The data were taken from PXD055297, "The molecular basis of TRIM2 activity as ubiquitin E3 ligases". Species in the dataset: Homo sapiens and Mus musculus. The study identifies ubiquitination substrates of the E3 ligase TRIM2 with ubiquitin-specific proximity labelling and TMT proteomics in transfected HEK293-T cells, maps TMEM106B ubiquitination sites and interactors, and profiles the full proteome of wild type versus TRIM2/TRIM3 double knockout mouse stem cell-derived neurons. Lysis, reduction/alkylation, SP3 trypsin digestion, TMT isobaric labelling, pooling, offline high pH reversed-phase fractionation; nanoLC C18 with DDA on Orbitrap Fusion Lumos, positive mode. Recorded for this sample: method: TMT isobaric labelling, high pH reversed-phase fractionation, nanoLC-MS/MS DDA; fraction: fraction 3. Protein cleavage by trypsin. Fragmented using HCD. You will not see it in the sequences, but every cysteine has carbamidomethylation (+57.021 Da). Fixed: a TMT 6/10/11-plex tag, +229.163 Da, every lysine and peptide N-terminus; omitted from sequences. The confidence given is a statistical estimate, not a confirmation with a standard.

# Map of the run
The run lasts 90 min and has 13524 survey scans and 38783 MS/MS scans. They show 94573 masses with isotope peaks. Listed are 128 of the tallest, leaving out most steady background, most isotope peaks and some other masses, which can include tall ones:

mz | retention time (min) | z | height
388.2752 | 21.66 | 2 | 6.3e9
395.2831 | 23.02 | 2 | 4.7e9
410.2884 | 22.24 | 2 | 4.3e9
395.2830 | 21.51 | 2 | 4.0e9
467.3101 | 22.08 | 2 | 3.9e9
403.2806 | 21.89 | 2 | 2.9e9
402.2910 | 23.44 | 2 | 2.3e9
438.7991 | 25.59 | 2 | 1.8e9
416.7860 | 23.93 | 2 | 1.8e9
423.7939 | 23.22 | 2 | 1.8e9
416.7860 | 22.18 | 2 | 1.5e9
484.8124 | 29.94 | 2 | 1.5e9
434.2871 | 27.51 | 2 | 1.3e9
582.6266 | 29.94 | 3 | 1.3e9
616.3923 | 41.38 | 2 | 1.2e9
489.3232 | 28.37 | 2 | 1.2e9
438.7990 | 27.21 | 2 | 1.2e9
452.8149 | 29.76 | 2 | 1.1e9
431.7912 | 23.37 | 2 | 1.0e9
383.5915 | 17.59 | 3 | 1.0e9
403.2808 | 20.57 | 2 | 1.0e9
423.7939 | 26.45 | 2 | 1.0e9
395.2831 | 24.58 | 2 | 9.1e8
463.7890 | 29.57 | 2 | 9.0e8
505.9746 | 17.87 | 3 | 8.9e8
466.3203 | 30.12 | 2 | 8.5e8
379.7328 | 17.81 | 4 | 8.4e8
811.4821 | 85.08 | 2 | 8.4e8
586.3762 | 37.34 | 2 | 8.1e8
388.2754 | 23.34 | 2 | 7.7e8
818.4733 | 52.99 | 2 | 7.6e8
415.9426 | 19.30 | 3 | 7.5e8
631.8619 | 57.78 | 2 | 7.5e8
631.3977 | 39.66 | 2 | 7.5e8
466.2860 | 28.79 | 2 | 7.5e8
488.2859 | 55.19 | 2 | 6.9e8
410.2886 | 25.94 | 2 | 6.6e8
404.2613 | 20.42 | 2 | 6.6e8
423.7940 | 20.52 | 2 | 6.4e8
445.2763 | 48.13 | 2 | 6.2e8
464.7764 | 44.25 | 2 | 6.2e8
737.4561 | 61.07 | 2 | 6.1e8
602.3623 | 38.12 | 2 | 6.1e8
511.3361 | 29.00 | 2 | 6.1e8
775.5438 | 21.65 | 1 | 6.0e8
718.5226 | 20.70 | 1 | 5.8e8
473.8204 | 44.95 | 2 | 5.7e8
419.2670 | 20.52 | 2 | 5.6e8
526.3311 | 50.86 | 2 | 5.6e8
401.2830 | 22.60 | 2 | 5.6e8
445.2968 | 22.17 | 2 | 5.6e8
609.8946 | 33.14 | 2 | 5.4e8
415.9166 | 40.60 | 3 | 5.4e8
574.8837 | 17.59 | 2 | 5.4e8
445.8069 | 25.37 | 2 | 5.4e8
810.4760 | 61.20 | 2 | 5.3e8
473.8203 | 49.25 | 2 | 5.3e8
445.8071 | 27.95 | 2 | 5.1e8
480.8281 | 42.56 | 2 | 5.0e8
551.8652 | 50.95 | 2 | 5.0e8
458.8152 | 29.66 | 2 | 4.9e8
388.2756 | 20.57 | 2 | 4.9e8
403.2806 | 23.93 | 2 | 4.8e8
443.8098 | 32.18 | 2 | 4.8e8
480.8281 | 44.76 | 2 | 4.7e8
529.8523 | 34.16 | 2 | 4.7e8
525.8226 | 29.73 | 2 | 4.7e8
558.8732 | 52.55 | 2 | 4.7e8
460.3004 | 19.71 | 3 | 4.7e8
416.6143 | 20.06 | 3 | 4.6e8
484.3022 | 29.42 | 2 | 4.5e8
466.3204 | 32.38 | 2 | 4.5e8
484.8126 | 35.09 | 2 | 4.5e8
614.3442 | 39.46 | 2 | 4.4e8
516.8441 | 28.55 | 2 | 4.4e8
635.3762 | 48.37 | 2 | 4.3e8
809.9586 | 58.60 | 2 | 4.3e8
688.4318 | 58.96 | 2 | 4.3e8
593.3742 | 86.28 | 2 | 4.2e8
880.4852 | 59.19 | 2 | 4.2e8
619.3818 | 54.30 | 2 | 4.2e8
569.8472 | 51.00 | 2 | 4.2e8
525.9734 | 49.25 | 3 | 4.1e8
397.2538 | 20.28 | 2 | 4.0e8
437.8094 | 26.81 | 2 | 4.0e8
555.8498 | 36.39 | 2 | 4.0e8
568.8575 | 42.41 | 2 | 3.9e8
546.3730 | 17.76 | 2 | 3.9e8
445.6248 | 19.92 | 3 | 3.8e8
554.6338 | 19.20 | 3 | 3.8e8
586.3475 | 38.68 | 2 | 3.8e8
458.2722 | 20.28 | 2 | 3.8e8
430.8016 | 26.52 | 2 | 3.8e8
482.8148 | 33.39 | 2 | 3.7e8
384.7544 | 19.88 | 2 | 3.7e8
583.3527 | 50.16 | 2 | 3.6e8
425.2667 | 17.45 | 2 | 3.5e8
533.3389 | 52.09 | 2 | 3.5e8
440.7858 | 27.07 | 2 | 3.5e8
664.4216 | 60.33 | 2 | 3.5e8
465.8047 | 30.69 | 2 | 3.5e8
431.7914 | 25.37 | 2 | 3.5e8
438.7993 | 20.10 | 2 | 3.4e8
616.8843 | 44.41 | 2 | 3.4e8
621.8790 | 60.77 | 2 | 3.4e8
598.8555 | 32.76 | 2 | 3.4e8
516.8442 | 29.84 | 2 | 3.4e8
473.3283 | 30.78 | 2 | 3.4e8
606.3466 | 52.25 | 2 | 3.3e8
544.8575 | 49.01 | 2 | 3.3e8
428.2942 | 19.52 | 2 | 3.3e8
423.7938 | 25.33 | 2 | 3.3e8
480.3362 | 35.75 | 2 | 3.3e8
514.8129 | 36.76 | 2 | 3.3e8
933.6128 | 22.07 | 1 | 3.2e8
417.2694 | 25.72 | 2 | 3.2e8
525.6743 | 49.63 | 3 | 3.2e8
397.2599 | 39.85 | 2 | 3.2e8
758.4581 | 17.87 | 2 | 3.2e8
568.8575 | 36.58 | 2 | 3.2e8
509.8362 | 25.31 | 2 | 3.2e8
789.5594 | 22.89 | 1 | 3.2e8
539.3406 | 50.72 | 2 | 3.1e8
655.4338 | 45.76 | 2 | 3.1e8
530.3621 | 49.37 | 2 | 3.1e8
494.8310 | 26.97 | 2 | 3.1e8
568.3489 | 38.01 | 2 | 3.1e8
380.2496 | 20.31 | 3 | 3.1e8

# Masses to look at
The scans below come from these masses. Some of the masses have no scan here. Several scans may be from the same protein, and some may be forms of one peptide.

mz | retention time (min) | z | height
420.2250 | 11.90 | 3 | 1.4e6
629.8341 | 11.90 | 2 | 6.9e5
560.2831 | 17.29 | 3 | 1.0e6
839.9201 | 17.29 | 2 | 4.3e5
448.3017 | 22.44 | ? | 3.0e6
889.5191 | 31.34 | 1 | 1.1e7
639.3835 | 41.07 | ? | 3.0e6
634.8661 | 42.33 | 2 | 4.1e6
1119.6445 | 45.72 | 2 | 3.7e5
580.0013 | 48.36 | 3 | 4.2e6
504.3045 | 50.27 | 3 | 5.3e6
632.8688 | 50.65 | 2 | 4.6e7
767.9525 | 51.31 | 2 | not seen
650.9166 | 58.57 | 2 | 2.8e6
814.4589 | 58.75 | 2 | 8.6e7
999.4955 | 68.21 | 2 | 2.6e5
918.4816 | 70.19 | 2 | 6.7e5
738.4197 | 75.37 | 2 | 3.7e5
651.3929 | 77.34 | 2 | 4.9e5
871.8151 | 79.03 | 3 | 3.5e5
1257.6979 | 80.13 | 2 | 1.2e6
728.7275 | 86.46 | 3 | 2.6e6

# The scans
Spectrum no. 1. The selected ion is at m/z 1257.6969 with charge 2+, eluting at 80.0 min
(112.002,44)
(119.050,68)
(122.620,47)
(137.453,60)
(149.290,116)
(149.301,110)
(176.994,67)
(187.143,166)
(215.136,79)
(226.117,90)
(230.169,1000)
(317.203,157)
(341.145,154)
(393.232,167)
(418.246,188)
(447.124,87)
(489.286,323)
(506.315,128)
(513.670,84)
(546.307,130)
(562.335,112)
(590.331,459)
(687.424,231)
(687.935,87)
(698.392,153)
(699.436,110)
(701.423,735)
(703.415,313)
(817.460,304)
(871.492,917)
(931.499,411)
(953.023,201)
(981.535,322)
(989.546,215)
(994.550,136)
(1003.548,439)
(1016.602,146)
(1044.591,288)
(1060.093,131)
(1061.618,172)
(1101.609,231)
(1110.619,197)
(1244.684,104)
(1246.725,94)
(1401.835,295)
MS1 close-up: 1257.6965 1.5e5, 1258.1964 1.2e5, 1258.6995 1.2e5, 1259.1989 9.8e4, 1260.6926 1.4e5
Assigned peaks: 317.203 = b1 +S; 418.246 = b2 +T; 489.286 = b3 +A; 590.331 = b4 +T; 703.415 = b5 +I; 817.460 = b6 +N; 931.499 = b7 +N; 1044.591 = b8 +I; 1401.835 = b9 +K; 701.423 = b9++; 871.492 = b13++; 953.023 = b14++ +Y; 1003.548 = b15++ +T; 1060.093 = b16++ +I; 1110.619 = b17++ +T; 994.550 = b15-H2O++; 1101.609 = b17-H2O++; 562.335 = a4; 187.143 = internal TI-CO; 215.136 = internal TI; 226.117 = internal PGA; 341.145 = internal PGAD; 699.436 = internal NNIK; 230.169 = intact tag
Potential peptides:
* STATINNIKPGADYTITLY, probability 99%
From: Fibronectin (Fn1, P11276)

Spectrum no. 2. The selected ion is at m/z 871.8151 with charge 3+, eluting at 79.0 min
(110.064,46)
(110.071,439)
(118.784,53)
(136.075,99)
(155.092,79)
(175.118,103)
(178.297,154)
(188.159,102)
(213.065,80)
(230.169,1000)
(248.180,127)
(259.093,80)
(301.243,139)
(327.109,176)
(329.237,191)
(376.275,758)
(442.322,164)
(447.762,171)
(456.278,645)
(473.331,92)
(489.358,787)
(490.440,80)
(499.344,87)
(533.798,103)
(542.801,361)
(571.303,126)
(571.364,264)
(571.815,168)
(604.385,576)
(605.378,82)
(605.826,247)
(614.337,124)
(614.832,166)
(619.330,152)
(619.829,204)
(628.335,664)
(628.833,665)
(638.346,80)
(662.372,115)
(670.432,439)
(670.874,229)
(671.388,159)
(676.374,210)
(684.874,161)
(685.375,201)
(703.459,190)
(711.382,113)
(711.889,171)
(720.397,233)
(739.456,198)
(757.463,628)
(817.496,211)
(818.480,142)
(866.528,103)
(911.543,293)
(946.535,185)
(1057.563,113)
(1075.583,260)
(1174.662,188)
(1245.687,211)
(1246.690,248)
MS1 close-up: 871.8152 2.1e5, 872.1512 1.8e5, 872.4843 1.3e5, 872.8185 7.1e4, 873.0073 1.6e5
Assigned peaks: 376.275 = y1 +K; 489.358 = y2 +L; 604.385 = y3 +D; 703.459 = y4 +V; 817.496 = y5 +N; 946.535 = y6 +E; 1075.583 = y7 +E; 1245.687 = y9 +AV; 329.237 = b1 +V; 442.322 = b2 +I; 571.364 = b3 +E; 670.432 = b4 +V; 757.463 = b5 +S; 447.762 = b6++ +H; 542.801 = b7++ +W[Trp->Kynurenin]; 628.335 = b9++ +GN; 684.874 = b10++ +I; 720.397 = b11++ +A; 1057.563 = y7-H2O; 614.337 = y9-H2O++; 614.832 = y9-NH3++; 739.456 = b5-H2O; 533.798 = b7-H2O++; 619.330 = b9-H2O++; 711.382 = b11-H2O++; 301.243 = a1; 259.093 = internal EE; 110.071 = imm H; 230.169 = intact tag; 619.829 = b9-H2O++ M+1; 628.833 = b9++ M+1; 685.375 = b10++ M+1; 711.889 = b11-H2O++ M+1; 1246.690 = y9 M+1
Potential peptides:
* VIEVSHW[Trp->Kynurenin]GNIAVEENVDLK, probability 90%
From: Dolichyl-diphosphooligosaccharide--protein glycosyltransferase subunit 1 (Rpn1, Q91YQ5)

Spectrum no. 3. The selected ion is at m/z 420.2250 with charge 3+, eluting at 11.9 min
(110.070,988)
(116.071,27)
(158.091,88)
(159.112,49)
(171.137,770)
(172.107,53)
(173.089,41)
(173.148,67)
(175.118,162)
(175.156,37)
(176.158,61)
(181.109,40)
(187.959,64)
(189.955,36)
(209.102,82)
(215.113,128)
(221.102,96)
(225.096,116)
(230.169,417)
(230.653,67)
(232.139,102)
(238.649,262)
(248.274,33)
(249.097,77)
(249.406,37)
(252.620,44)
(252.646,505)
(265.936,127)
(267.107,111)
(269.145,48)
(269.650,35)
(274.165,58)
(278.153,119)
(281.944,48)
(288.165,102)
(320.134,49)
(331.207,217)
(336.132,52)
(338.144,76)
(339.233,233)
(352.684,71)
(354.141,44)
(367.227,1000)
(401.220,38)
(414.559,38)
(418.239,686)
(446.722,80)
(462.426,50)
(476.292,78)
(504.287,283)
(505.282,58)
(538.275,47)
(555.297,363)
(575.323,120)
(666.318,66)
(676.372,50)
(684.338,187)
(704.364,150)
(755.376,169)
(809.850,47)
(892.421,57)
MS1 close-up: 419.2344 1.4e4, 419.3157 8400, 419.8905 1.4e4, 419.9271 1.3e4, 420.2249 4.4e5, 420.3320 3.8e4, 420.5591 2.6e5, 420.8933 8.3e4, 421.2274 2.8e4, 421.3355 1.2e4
Assigned peaks: 175.118 = y1 +R; 232.139 = y2 +G; 331.207 = y3 +V; 418.239 = y4 +S; 555.297 = y5 +H; 278.153 = y5++; 684.338 = y6 +E; 755.376 = y7 +A; 446.722 = y8++ +H; 367.227 = b1 +H; 504.287 = b2 +H; 252.646 = b2++; 575.323 = b3 +A; 288.165 = b3++; 704.364 = b4 +E; 352.684 = b4++; 158.091 = y1-NH3; 215.113 = y2-NH3; 538.275 = y5-NH3; 269.145 = y5-H2O++; 339.233 = a1; 476.292 = a2; 676.372 = a4; 181.109 = internal HA-CO; 209.102 = internal HA; 225.096 = internal HS; 249.097 = internal EH-H2O; 267.107 = internal EH; 320.134 = internal HAE-H2O; 338.144 = internal HAE; 354.141 = internal EHS; 110.070 = imm H; 230.169 = intact tag
Potential peptides:
* HHAEHSVGR, probability 99%
From: Fibronectin (Fn1, P11276)

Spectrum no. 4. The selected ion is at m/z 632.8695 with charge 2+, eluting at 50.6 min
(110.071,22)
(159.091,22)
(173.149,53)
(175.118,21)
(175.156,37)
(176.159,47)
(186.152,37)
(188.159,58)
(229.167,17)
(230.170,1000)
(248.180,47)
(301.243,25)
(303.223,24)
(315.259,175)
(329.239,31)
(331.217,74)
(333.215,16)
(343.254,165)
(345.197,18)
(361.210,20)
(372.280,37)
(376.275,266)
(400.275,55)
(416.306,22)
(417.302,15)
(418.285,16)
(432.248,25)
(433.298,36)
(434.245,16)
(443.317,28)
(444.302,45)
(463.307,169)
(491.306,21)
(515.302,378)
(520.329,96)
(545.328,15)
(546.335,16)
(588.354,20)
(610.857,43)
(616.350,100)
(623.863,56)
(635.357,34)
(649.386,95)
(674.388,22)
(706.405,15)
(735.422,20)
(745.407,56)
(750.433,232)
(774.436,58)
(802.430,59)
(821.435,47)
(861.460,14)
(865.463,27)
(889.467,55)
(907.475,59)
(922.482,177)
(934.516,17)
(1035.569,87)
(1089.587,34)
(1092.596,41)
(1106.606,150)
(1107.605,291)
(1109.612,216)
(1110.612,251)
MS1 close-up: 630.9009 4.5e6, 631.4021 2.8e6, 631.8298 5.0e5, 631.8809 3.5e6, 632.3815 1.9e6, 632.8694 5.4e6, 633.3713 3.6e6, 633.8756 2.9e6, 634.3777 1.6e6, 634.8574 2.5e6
Assigned peaks: 376.275 = y1 +K; 463.307 = y2 +S; 649.386 = y3 +W; 750.433 = y4 +T; 865.463 = y5 +D; 922.482 = y6 +G; 343.254 = b1 +I; 400.275 = b2 +G; 515.302 = b3 +D; 616.350 = b4 +T; 802.430 = b5 +W; 889.467 = b6 +S; 315.259 = a1; 372.280 = a2; 588.354 = a4; 774.436 = a5; 861.460 = a6; 623.863 = prec-H2O++; 159.091 = imm W; 230.170 = intact tag
Potential peptides:
* IGDTWSK, probability 85%
* another sequence or form, probability 15%
From: Fibronectin (Fn1, P11276)

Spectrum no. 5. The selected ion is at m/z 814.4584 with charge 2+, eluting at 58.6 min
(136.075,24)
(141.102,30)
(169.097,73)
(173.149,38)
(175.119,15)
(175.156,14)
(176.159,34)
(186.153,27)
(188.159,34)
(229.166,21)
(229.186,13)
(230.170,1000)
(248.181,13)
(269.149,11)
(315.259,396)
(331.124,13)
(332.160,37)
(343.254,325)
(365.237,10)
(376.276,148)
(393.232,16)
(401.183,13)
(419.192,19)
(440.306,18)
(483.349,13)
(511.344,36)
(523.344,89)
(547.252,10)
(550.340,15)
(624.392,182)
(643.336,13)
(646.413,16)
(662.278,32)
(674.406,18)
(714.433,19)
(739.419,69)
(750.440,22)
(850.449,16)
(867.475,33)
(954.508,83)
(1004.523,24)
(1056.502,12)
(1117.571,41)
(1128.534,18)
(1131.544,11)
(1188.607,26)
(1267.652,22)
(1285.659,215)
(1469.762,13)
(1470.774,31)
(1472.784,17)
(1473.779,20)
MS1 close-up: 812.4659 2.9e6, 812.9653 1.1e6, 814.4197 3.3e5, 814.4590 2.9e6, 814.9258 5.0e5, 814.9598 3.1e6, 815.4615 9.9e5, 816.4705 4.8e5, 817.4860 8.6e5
Assigned peaks: 376.276 = y1 +K; 523.344 = y2 +F; 624.392 = y3 +T; 739.419 = y4 +D; 867.475 = y5 +Q; 954.508 = y6 +S; 1117.571 = y7 +Y; 1188.607 = y8 +A; 1285.659 = y9 +P; 643.336 = y9++; 343.254 = b1 +I; 440.306 = b2 +P; 511.344 = b3 +A; 674.406 = b4 +Y; 1004.523 = b7 +SQD; 850.449 = y5-NH3; 1267.652 = y9-H2O; 315.259 = a1; 483.349 = a3; 646.413 = a4; 141.102 = internal PA-CO; 169.097 = internal PA; 331.124 = internal SQD; 332.160 = internal PAY; 419.192 = internal PAYS; 547.252 = internal PAYSQ; 662.278 = internal PAYSQD; 136.075 = imm Y; 230.170 = intact tag
Potential peptides:
* IPAYSQDTFK, probability 99%
From: Dolichyl-diphosphooligosaccharide--protein glycosyltransferase subunit 1 (Rpn1, Q91YQ5)

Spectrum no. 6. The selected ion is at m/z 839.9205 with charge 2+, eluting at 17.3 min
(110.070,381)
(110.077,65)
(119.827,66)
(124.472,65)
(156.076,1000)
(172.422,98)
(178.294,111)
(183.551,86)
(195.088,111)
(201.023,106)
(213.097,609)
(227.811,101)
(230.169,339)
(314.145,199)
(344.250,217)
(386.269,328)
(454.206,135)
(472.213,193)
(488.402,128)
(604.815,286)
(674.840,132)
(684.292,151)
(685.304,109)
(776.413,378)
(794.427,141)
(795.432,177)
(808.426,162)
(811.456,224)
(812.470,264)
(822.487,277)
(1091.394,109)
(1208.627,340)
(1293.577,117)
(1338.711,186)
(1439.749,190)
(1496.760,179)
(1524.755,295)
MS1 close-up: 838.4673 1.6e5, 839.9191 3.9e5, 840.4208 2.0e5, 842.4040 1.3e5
Assigned peaks: 156.076 = y1 +H; 213.097 = y2 +G; 314.145 = y3 +T; 472.213 = y5 +GT; 684.292 = y7 +PD; 386.269 = b1 +R; 811.456 = b6; 195.088 = y2-H2O; 454.206 = y5-H2O; 794.427 = b6-NH3; 674.840 = b12-NH3++; 110.070 = imm H; 230.169 = intact tag
Potential peptides:
* RPGAAEPSPDGTTGH, probability 99%
From: Fibronectin (Fn1, P11276)

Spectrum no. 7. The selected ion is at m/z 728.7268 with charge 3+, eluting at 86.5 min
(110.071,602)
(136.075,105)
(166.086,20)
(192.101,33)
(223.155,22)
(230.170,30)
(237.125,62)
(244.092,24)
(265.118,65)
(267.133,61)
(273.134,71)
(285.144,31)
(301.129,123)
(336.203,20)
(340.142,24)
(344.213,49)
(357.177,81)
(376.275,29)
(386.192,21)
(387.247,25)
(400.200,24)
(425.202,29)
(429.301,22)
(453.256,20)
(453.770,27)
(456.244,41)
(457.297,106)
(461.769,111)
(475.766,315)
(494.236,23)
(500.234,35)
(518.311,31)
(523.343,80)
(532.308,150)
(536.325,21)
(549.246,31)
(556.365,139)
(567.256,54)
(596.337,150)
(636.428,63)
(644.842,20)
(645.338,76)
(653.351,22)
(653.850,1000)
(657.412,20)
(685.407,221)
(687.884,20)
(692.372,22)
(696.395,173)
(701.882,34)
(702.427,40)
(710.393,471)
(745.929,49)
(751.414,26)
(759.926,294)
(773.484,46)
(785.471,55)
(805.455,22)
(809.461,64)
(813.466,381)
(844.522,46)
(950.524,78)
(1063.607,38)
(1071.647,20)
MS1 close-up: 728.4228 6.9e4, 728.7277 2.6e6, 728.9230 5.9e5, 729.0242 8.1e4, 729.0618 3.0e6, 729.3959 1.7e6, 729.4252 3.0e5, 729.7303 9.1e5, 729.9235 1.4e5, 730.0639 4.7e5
Assigned peaks: 166.086 = y1 +F; 267.133 = y2 +T; 567.256 = y4 +HY; 344.213 = b1 +N; 457.297 = b2 +L; 556.365 = b3 +V; 685.407 = b4 +E; 813.466 = b5 +Q; 950.524 = b6 +H; 475.766 = b6++; 1063.607 = b7 +I; 532.308 = b7++; 596.337 = b8++ +Q; 653.850 = b9++ +D; 710.393 = b10++ +I; 759.926 = b11++ +V; 809.461 = b12++ +V; 549.246 = y4-H2O; 644.842 = b9-H2O++; 645.338 = b9-NH3++; 701.882 = b10-NH3++; 751.414 = b11-NH3++; 429.301 = a2; 657.412 = a4; 785.471 = a5; 237.125 = internal YT-CO; 244.092 = internal QD; 265.118 = internal YT; 273.134 = internal HY-CO; 301.129 = internal HY; 336.203 = internal VVH; 357.177 = internal VEQ; 400.200 = internal VHY; 456.244 = internal QDIV; 494.236 = internal VEQH; 110.071 = imm H; 136.075 = imm Y; 230.170 = intact tag
Potential peptides:
* NLVEQHIQDIVVHYTF, probability 99%
From: Dolichyl-diphosphooligosaccharide--protein glycosyltransferase subunit 1 (Rpn1, Q91YQ5)

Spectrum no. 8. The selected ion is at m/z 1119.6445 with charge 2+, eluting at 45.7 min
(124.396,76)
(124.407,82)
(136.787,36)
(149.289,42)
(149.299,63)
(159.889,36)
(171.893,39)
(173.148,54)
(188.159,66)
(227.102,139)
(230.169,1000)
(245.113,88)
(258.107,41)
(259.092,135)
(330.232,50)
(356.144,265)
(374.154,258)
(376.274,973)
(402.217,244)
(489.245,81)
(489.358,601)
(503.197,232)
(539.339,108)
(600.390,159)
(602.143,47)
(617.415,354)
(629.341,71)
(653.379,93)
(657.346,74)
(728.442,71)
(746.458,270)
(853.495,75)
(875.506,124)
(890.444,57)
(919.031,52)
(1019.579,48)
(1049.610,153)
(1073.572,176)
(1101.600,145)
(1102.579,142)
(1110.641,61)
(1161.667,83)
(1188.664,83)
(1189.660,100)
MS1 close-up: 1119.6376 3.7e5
Assigned peaks: 376.274 = y1 +K; 539.339 = y2 +Y; 653.379 = y3 +N; 853.495 = y5 +SI; 1049.610 = y7 +PV; 402.217 = b2 +GD; 489.245 = b3 +S; 657.346 = b5 +PA; 1188.664 = b8 +SSK; 629.341 = a5; 1110.641 = prec-NH3++; 230.169 = intact tag; 1189.660 = b8 M+1
Potential peptides:
* GDSPASSKPVSINYK with an M+1 precursor, probability 99%
From: Fibronectin (Fn1, P11276)

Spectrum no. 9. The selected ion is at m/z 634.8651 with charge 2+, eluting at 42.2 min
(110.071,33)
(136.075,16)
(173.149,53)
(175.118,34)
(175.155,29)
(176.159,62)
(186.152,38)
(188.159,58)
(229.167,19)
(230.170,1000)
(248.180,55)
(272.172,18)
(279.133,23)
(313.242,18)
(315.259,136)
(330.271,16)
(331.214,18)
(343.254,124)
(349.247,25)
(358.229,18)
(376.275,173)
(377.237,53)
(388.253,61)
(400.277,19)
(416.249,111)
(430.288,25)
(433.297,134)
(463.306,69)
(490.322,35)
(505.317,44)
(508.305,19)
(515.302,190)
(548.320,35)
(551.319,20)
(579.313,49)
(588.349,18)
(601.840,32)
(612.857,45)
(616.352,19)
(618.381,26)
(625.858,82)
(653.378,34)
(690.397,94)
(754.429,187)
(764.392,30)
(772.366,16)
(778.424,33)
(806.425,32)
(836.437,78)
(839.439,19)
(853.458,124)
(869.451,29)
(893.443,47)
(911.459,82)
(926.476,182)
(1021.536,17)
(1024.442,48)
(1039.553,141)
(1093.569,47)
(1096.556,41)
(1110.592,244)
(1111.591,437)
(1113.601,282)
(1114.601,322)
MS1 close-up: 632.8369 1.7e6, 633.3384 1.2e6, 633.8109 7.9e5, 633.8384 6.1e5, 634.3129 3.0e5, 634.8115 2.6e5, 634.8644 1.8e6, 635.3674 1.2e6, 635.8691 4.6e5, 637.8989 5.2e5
Against scan 4, this peptide measures about 3.99 Da heavier. Recurring here: that scan's b1, b2, b3, b4, y1 and y2. Moved by the same mass: that scan's b5 to 806.425, y3 to 653.378, y4 to 754.429, y5 to 869.451, y6 to 926.476.
Assigned peaks: 376.275 = y1 +K; 463.306 = y2 +S; 653.378 = y3 +W[Trp->Kynurenin]; 754.429 = y4 +T; 869.451 = y5 +D; 926.476 = y6 +G; 343.254 = b1 +I; 400.277 = b2 +G; 515.302 = b3 +D; 616.352 = b4 +T; 806.425 = b5 +W[Trp->Kynurenin]; 315.259 = a1; 778.424 = a5; 625.858 = prec-H2O++; 230.170 = intact tag
Potential peptides:
* IGDTW[Trp->Kynurenin]SK, probability 90%
From: Fibronectin (Fn1, P11276)

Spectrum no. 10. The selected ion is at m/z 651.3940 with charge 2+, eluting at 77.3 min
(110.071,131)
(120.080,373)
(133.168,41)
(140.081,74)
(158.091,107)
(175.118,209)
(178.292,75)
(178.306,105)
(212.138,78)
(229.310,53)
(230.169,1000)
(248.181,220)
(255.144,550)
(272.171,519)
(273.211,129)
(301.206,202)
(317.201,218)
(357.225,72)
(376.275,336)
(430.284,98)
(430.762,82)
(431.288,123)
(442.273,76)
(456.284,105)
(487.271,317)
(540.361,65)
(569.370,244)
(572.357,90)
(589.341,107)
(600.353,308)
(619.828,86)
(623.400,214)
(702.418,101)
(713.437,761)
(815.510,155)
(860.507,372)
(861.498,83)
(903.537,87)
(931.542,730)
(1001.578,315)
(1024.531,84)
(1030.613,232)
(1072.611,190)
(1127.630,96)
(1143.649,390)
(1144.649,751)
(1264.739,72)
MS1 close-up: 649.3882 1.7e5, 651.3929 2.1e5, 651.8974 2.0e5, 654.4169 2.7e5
Assigned peaks: 175.118 = y1 +R; 272.171 = y2 +P; 442.273 = y4 +AV; 589.341 = y5 +F; 702.418 = y6 +L; 815.510 = y7 +L; 1001.578 = y9 +GE; 301.206 = b1 +A; 487.271 = b3 +GE; 600.353 = b4 +L; 713.437 = b5 +L; 860.507 = b6 +F; 931.542 = b7 +A; 1030.613 = b8 +V; 158.091 = y1-NH3; 255.144 = y2-NH3; 273.211 = a1; 572.357 = a4; 120.080 = imm F; 230.169 = intact tag
Potential peptides:
* AGELLFAVPR, probability 99%
From: N-lysine methyltransferase SETD6 (Setd6, Q9CWY3)

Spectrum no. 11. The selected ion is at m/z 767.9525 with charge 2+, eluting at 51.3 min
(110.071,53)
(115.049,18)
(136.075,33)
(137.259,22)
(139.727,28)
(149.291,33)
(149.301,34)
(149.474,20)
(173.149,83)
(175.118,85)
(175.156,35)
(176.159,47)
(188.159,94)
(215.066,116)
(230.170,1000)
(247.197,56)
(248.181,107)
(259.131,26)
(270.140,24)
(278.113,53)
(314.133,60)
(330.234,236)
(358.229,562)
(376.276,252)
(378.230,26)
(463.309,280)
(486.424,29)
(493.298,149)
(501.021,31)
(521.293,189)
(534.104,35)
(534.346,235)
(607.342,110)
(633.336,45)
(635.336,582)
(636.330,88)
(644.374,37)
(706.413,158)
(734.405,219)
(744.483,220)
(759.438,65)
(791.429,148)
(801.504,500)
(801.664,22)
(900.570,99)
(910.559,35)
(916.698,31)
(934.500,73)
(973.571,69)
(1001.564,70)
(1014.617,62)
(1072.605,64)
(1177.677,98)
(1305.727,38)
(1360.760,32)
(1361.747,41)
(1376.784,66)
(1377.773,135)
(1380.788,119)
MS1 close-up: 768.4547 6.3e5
Assigned peaks: 376.276 = y1 +K; 463.309 = y2 +S; 534.346 = y3 +A; 744.483 = y5 +PL; 801.504 = y6 +G; 900.570 = y7 +V; 1014.617 = y8 +N; 1177.677 = y9 +Y; 358.229 = b1 +Q; 521.293 = b2 +Y; 635.336 = b3 +N; 734.405 = b4 +V; 791.429 = b5 +G; 1001.564 = b7 +PL; 1072.605 = b8 +A; 330.234 = a1; 493.298 = a2; 607.342 = a3; 706.413 = a4; 973.571 = a7; 759.438 = prec-NH3++; 278.113 = internal YN; 136.075 = imm Y; 230.170 = intact tag
Potential peptides:
* QYNVGPLASK, probability 99%
From: Fibronectin (Fn1, P11276)

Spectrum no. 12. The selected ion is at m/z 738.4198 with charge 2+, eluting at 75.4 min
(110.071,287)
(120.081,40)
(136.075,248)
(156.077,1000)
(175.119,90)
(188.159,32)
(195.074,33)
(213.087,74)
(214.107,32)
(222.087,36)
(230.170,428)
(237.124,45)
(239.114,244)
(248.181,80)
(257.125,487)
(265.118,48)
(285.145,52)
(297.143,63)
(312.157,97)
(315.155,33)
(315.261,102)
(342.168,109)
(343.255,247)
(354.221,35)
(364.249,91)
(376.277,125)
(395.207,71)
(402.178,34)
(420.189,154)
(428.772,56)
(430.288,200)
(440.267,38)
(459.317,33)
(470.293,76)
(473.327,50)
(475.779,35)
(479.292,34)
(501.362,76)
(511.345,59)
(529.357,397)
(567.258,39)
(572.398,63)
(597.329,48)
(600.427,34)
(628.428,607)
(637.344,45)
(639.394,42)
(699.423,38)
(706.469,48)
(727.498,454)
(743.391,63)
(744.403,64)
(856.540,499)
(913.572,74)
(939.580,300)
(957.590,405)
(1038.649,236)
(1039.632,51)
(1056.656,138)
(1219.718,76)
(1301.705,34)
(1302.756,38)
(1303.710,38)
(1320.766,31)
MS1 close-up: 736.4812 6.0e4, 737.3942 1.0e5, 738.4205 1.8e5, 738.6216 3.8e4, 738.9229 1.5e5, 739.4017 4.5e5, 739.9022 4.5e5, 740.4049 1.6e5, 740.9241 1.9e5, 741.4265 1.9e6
Assigned peaks: 156.077 = y1 +H; 257.125 = y2 +T; 420.189 = y3 +Y; 343.255 = b1 +I; 430.288 = b2 +S; 529.357 = b3 +V; 628.428 = b4 +V; 727.498 = b5 +V; 856.540 = b6 +E; 957.590 = b7 +T; 1056.656 = b8 +V; 1219.718 = b9 +Y; 1320.766 = b10 +T; 239.114 = y2-H2O; 402.178 = y3-H2O; 511.345 = b3-H2O; 939.580 = b7-H2O; 1038.649 = b8-H2O; 1302.756 = b10-H2O; 315.261 = a1; 501.362 = a3; 600.427 = a4; 237.124 = internal YT-CO; 265.118 = internal YT; 110.071 = imm H; 136.075 = imm Y; 230.170 = intact tag
Potential peptides:
* ISVVVETVYTH, probability 99%
From: Dolichyl-diphosphooligosaccharide--protein glycosyltransferase subunit 1 (Rpn1, Q91YQ5)

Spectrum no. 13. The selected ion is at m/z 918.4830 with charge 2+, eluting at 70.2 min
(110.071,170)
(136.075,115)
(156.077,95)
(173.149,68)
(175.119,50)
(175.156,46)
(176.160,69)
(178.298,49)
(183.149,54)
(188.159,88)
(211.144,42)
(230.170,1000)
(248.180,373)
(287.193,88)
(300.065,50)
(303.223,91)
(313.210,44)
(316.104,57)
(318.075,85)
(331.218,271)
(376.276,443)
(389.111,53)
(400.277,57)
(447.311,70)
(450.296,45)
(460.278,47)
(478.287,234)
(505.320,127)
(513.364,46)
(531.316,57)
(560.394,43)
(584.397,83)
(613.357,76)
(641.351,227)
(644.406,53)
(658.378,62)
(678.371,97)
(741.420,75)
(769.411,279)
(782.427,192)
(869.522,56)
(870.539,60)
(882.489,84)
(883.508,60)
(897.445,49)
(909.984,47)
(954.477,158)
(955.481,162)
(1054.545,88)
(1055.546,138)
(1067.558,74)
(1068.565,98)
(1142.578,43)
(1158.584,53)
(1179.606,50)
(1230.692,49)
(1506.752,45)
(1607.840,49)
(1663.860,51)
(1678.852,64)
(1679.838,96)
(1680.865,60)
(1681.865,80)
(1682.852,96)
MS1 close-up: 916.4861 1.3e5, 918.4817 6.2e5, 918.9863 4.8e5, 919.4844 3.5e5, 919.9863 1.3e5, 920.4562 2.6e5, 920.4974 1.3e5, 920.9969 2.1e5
Assigned peaks: 376.276 = y1 +K; 505.320 = y2 +E; 782.427 = y4 +SW[Trp->Kynurenin]; 897.445 = y5 +D; 954.477 = y6 +G; 1067.558 = y7 +I; 331.218 = b1 +T; 478.287 = b2 +F; 641.351 = b3 +Y; 769.411 = b4 +Q; 882.489 = b5 +I; 1054.545 = b7 +GD; 678.371 = y3-NH3; 460.278 = b2-H2O; 303.223 = a1; 450.296 = a2; 613.357 = a3; 741.420 = a4; 136.075 = imm Y; 230.170 = intact tag; 955.481 = y6 M+1; 1068.565 = y7 M+1
Potential peptides:
* TFYQIGDSW[Trp->Kynurenin]EK, probability 90%
From: Fibronectin (Fn1, P11276)

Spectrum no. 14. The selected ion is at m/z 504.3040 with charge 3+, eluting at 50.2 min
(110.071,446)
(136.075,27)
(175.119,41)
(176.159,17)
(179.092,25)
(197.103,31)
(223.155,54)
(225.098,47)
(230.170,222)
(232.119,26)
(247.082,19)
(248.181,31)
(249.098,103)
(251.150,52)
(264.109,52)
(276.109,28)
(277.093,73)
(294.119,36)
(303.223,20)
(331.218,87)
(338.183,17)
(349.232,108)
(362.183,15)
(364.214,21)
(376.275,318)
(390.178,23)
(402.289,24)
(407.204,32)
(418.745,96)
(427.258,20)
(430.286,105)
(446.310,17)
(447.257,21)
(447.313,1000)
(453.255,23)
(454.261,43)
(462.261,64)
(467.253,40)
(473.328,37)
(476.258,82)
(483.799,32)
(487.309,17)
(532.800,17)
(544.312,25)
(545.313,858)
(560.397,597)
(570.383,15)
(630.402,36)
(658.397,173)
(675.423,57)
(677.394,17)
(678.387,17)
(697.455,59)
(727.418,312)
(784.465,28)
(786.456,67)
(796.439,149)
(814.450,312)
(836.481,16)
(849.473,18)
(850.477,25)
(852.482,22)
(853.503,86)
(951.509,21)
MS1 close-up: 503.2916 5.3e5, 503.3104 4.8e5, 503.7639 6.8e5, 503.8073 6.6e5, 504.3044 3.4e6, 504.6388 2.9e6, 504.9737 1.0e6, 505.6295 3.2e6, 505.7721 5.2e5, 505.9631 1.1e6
Assigned peaks: 376.275 = y1 +K; 447.313 = y2 +A; 560.397 = y3 +L; 697.455 = y4 +H; 349.232 = y4++; 853.503 = y6 +S[Dehydrated]S; 427.258 = y6++; 483.799 = y7++ +L; 331.218 = b1 +T; 430.286 = b2 +V; 545.313 = b3 +D; 658.397 = b4 +L; 727.418 = b5 +S[Dehydrated]; 814.450 = b6 +S; 951.509 = b7 +H; 476.258 = b7++; 532.800 = b8++ +L; 836.481 = y6-NH3; 418.745 = y6-NH3++; 796.439 = b6-H2O; 467.253 = b7-H2O++; 303.223 = a1; 402.289 = a2; 630.402 = a4; 786.456 = a6; 197.103 = internal SH-CO; 223.155 = internal HL-CO; 225.098 = internal SH; 251.150 = internal HL; 276.109 = internal S[Dehydrated]SH-H2O; 294.119 = internal S[Dehydrated]SH; 338.183 = internal SHL; 407.204 = internal LS[Dehydrated]SH; 110.071 = imm H; 230.170 = intact tag
Potential peptides:
* TVDLS[Dehydrated]SHLAK, probability 80%
* TVDLSS[Dehydrated]HLAK, probability 10%
From: Dolichyl-diphosphooligosaccharide--protein glycosyltransferase subunit 1 (Rpn1, Q91YQ5)

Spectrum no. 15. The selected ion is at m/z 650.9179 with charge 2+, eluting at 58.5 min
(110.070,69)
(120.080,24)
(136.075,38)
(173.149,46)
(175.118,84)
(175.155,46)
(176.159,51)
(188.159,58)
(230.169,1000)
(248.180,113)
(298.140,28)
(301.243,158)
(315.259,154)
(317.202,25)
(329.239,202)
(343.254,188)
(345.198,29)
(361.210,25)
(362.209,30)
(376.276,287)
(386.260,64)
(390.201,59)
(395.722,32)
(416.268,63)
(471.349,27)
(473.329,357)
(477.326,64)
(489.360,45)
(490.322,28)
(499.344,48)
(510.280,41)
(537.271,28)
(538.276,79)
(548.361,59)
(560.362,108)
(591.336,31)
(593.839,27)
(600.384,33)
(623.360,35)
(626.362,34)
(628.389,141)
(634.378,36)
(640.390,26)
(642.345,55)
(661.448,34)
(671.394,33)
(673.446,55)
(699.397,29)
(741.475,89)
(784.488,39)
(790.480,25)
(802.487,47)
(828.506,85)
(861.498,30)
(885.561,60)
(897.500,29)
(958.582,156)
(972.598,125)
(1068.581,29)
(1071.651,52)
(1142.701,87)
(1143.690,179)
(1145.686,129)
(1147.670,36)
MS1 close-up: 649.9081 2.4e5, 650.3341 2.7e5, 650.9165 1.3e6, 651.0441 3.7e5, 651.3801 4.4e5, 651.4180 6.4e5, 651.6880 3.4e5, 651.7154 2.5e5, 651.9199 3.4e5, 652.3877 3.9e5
Assigned peaks: 376.276 = y1 +K; 473.329 = y2 +P; 560.362 = y3 +S; 673.446 = y4 +L; 802.487 = y5 +E; 972.598 = y7 +GL; 329.239 = b1 +V; 386.260 = b2 +G; 499.344 = b3 +L; 628.389 = b4 +E; 741.475 = b5 +L; 828.506 = b6 +S; 301.243 = a1; 471.349 = a3; 230.169 = intact tag
Potential peptides:
* VGLELSPK, probability 99%
From: N-lysine methyltransferase SETD6 (Setd6, Q9CWY3)

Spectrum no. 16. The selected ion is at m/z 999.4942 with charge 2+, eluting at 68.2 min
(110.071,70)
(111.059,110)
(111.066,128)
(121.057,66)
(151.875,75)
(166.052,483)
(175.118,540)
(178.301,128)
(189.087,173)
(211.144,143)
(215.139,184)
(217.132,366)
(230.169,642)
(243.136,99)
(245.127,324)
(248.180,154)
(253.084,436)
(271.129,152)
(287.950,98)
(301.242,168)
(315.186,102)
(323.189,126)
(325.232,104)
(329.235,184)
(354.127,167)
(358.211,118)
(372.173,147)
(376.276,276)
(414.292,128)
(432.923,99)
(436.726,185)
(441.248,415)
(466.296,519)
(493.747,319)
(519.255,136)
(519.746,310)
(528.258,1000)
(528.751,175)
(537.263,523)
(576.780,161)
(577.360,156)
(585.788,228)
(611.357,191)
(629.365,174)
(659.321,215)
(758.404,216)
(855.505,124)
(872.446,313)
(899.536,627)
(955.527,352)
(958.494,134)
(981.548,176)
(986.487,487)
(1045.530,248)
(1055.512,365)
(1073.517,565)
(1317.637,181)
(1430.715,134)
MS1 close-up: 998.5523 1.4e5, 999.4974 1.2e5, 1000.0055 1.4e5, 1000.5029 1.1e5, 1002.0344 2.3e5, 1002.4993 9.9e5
Assigned peaks: 166.052 = y1 +M[Oxidation]; 253.084 = y2 +S; 354.127 = y3 +T; 329.235 = b1 +V; 466.296 = b2 +H; 629.365 = b3 +Y; 758.404 = b4 +E; 872.446 = b5 +N; 986.487 = b6 +N; 1073.517 = b7 +S; 537.263 = b7++; 585.788 = b8++ +P; 1317.637 = b9 +F; 659.321 = b9++; 1430.715 = b10 +L; 189.087 = y2-CH4SO; 1055.512 = b7-H2O; 528.258 = b7-H2O++; 528.751 = b7-NH3++; 576.780 = b8-H2O++; 301.242 = a1; 958.494 = a6; 215.139 = internal LT; 217.132 = internal PF-CO; 245.127 = internal PF; 358.211 = internal PFL; 110.071 = imm H; 230.169 = intact tag
Potential peptides:
* VHYENNSPFLTITSM[Oxidation], probability 99%
From: Dolichyl-diphosphooligosaccharide--protein glycosyltransferase subunit 1 (Rpn1, Q91YQ5)

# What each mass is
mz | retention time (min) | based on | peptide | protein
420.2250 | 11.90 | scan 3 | HHAEHSVGR | Fn1
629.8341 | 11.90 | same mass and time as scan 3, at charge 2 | HHAEHSVGR | Fn1
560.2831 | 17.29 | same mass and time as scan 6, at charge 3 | RPGAAEPSPDGTTGH | Fn1
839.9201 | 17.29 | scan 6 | RPGAAEPSPDGTTGH | Fn1
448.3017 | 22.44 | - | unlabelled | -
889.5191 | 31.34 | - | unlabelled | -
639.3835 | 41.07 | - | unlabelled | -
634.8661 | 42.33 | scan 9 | IGDTW[Trp->Kynurenin]SK | Fn1
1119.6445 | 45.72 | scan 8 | GDSPASSKPVSINYK with an M+1 precursor | Fn1
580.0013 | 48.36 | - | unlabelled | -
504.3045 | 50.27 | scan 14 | TVDLS[Dehydrated]SHLAK (site uncertain) | Rpn1
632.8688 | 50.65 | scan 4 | IGDTWSK | Fn1
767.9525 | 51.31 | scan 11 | QYNVGPLASK | Fn1
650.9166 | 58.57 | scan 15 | VGLELSPK | Setd6
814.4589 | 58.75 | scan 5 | IPAYSQDTFK | Rpn1
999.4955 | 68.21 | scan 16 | VHYENNSPFLTITSM[Oxidation] | Rpn1
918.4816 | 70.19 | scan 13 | TFYQIGDSW[Trp->Kynurenin]EK | Fn1
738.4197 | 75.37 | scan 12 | ISVVVETVYTH | Rpn1
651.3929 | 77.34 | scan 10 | AGELLFAVPR | Setd6
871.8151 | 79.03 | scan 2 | VIEVSHW[Trp->Kynurenin]GNIAVEENVDLK | Rpn1
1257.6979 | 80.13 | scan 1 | STATINNIKPGADYTITLY | Fn1
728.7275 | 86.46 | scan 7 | NLVEQHIQDIVVHYTF | Rpn1

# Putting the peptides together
- Scans 1, 3, 4, 6, 8, 9, 11 and 13: 7 peptides of Fibronectin (Fn1, P11276). These scans cover residues 243-249, 568-578, 1040-1049, 1482-1490, 1591-1609, 1615-1629 and 2425-2439 of its 2477 residues.
- Scans 2, 5, 7, 12, 14 and 16: 6 peptides of Dolichyl-diphosphooligosaccharide--protein glycosyltransferase subunit 1 (Rpn1, Q91YQ5). These scans cover residues 40-49, 128-138, 207-231, 234-252 and 416-431 of its 608 residues.
- Scans 10 and 15: 2 peptides of N-lysine methyltransferase SETD6 (Setd6, Q9CWY3). These scans cover residues 56-63 and 85-94 of its 473 residues.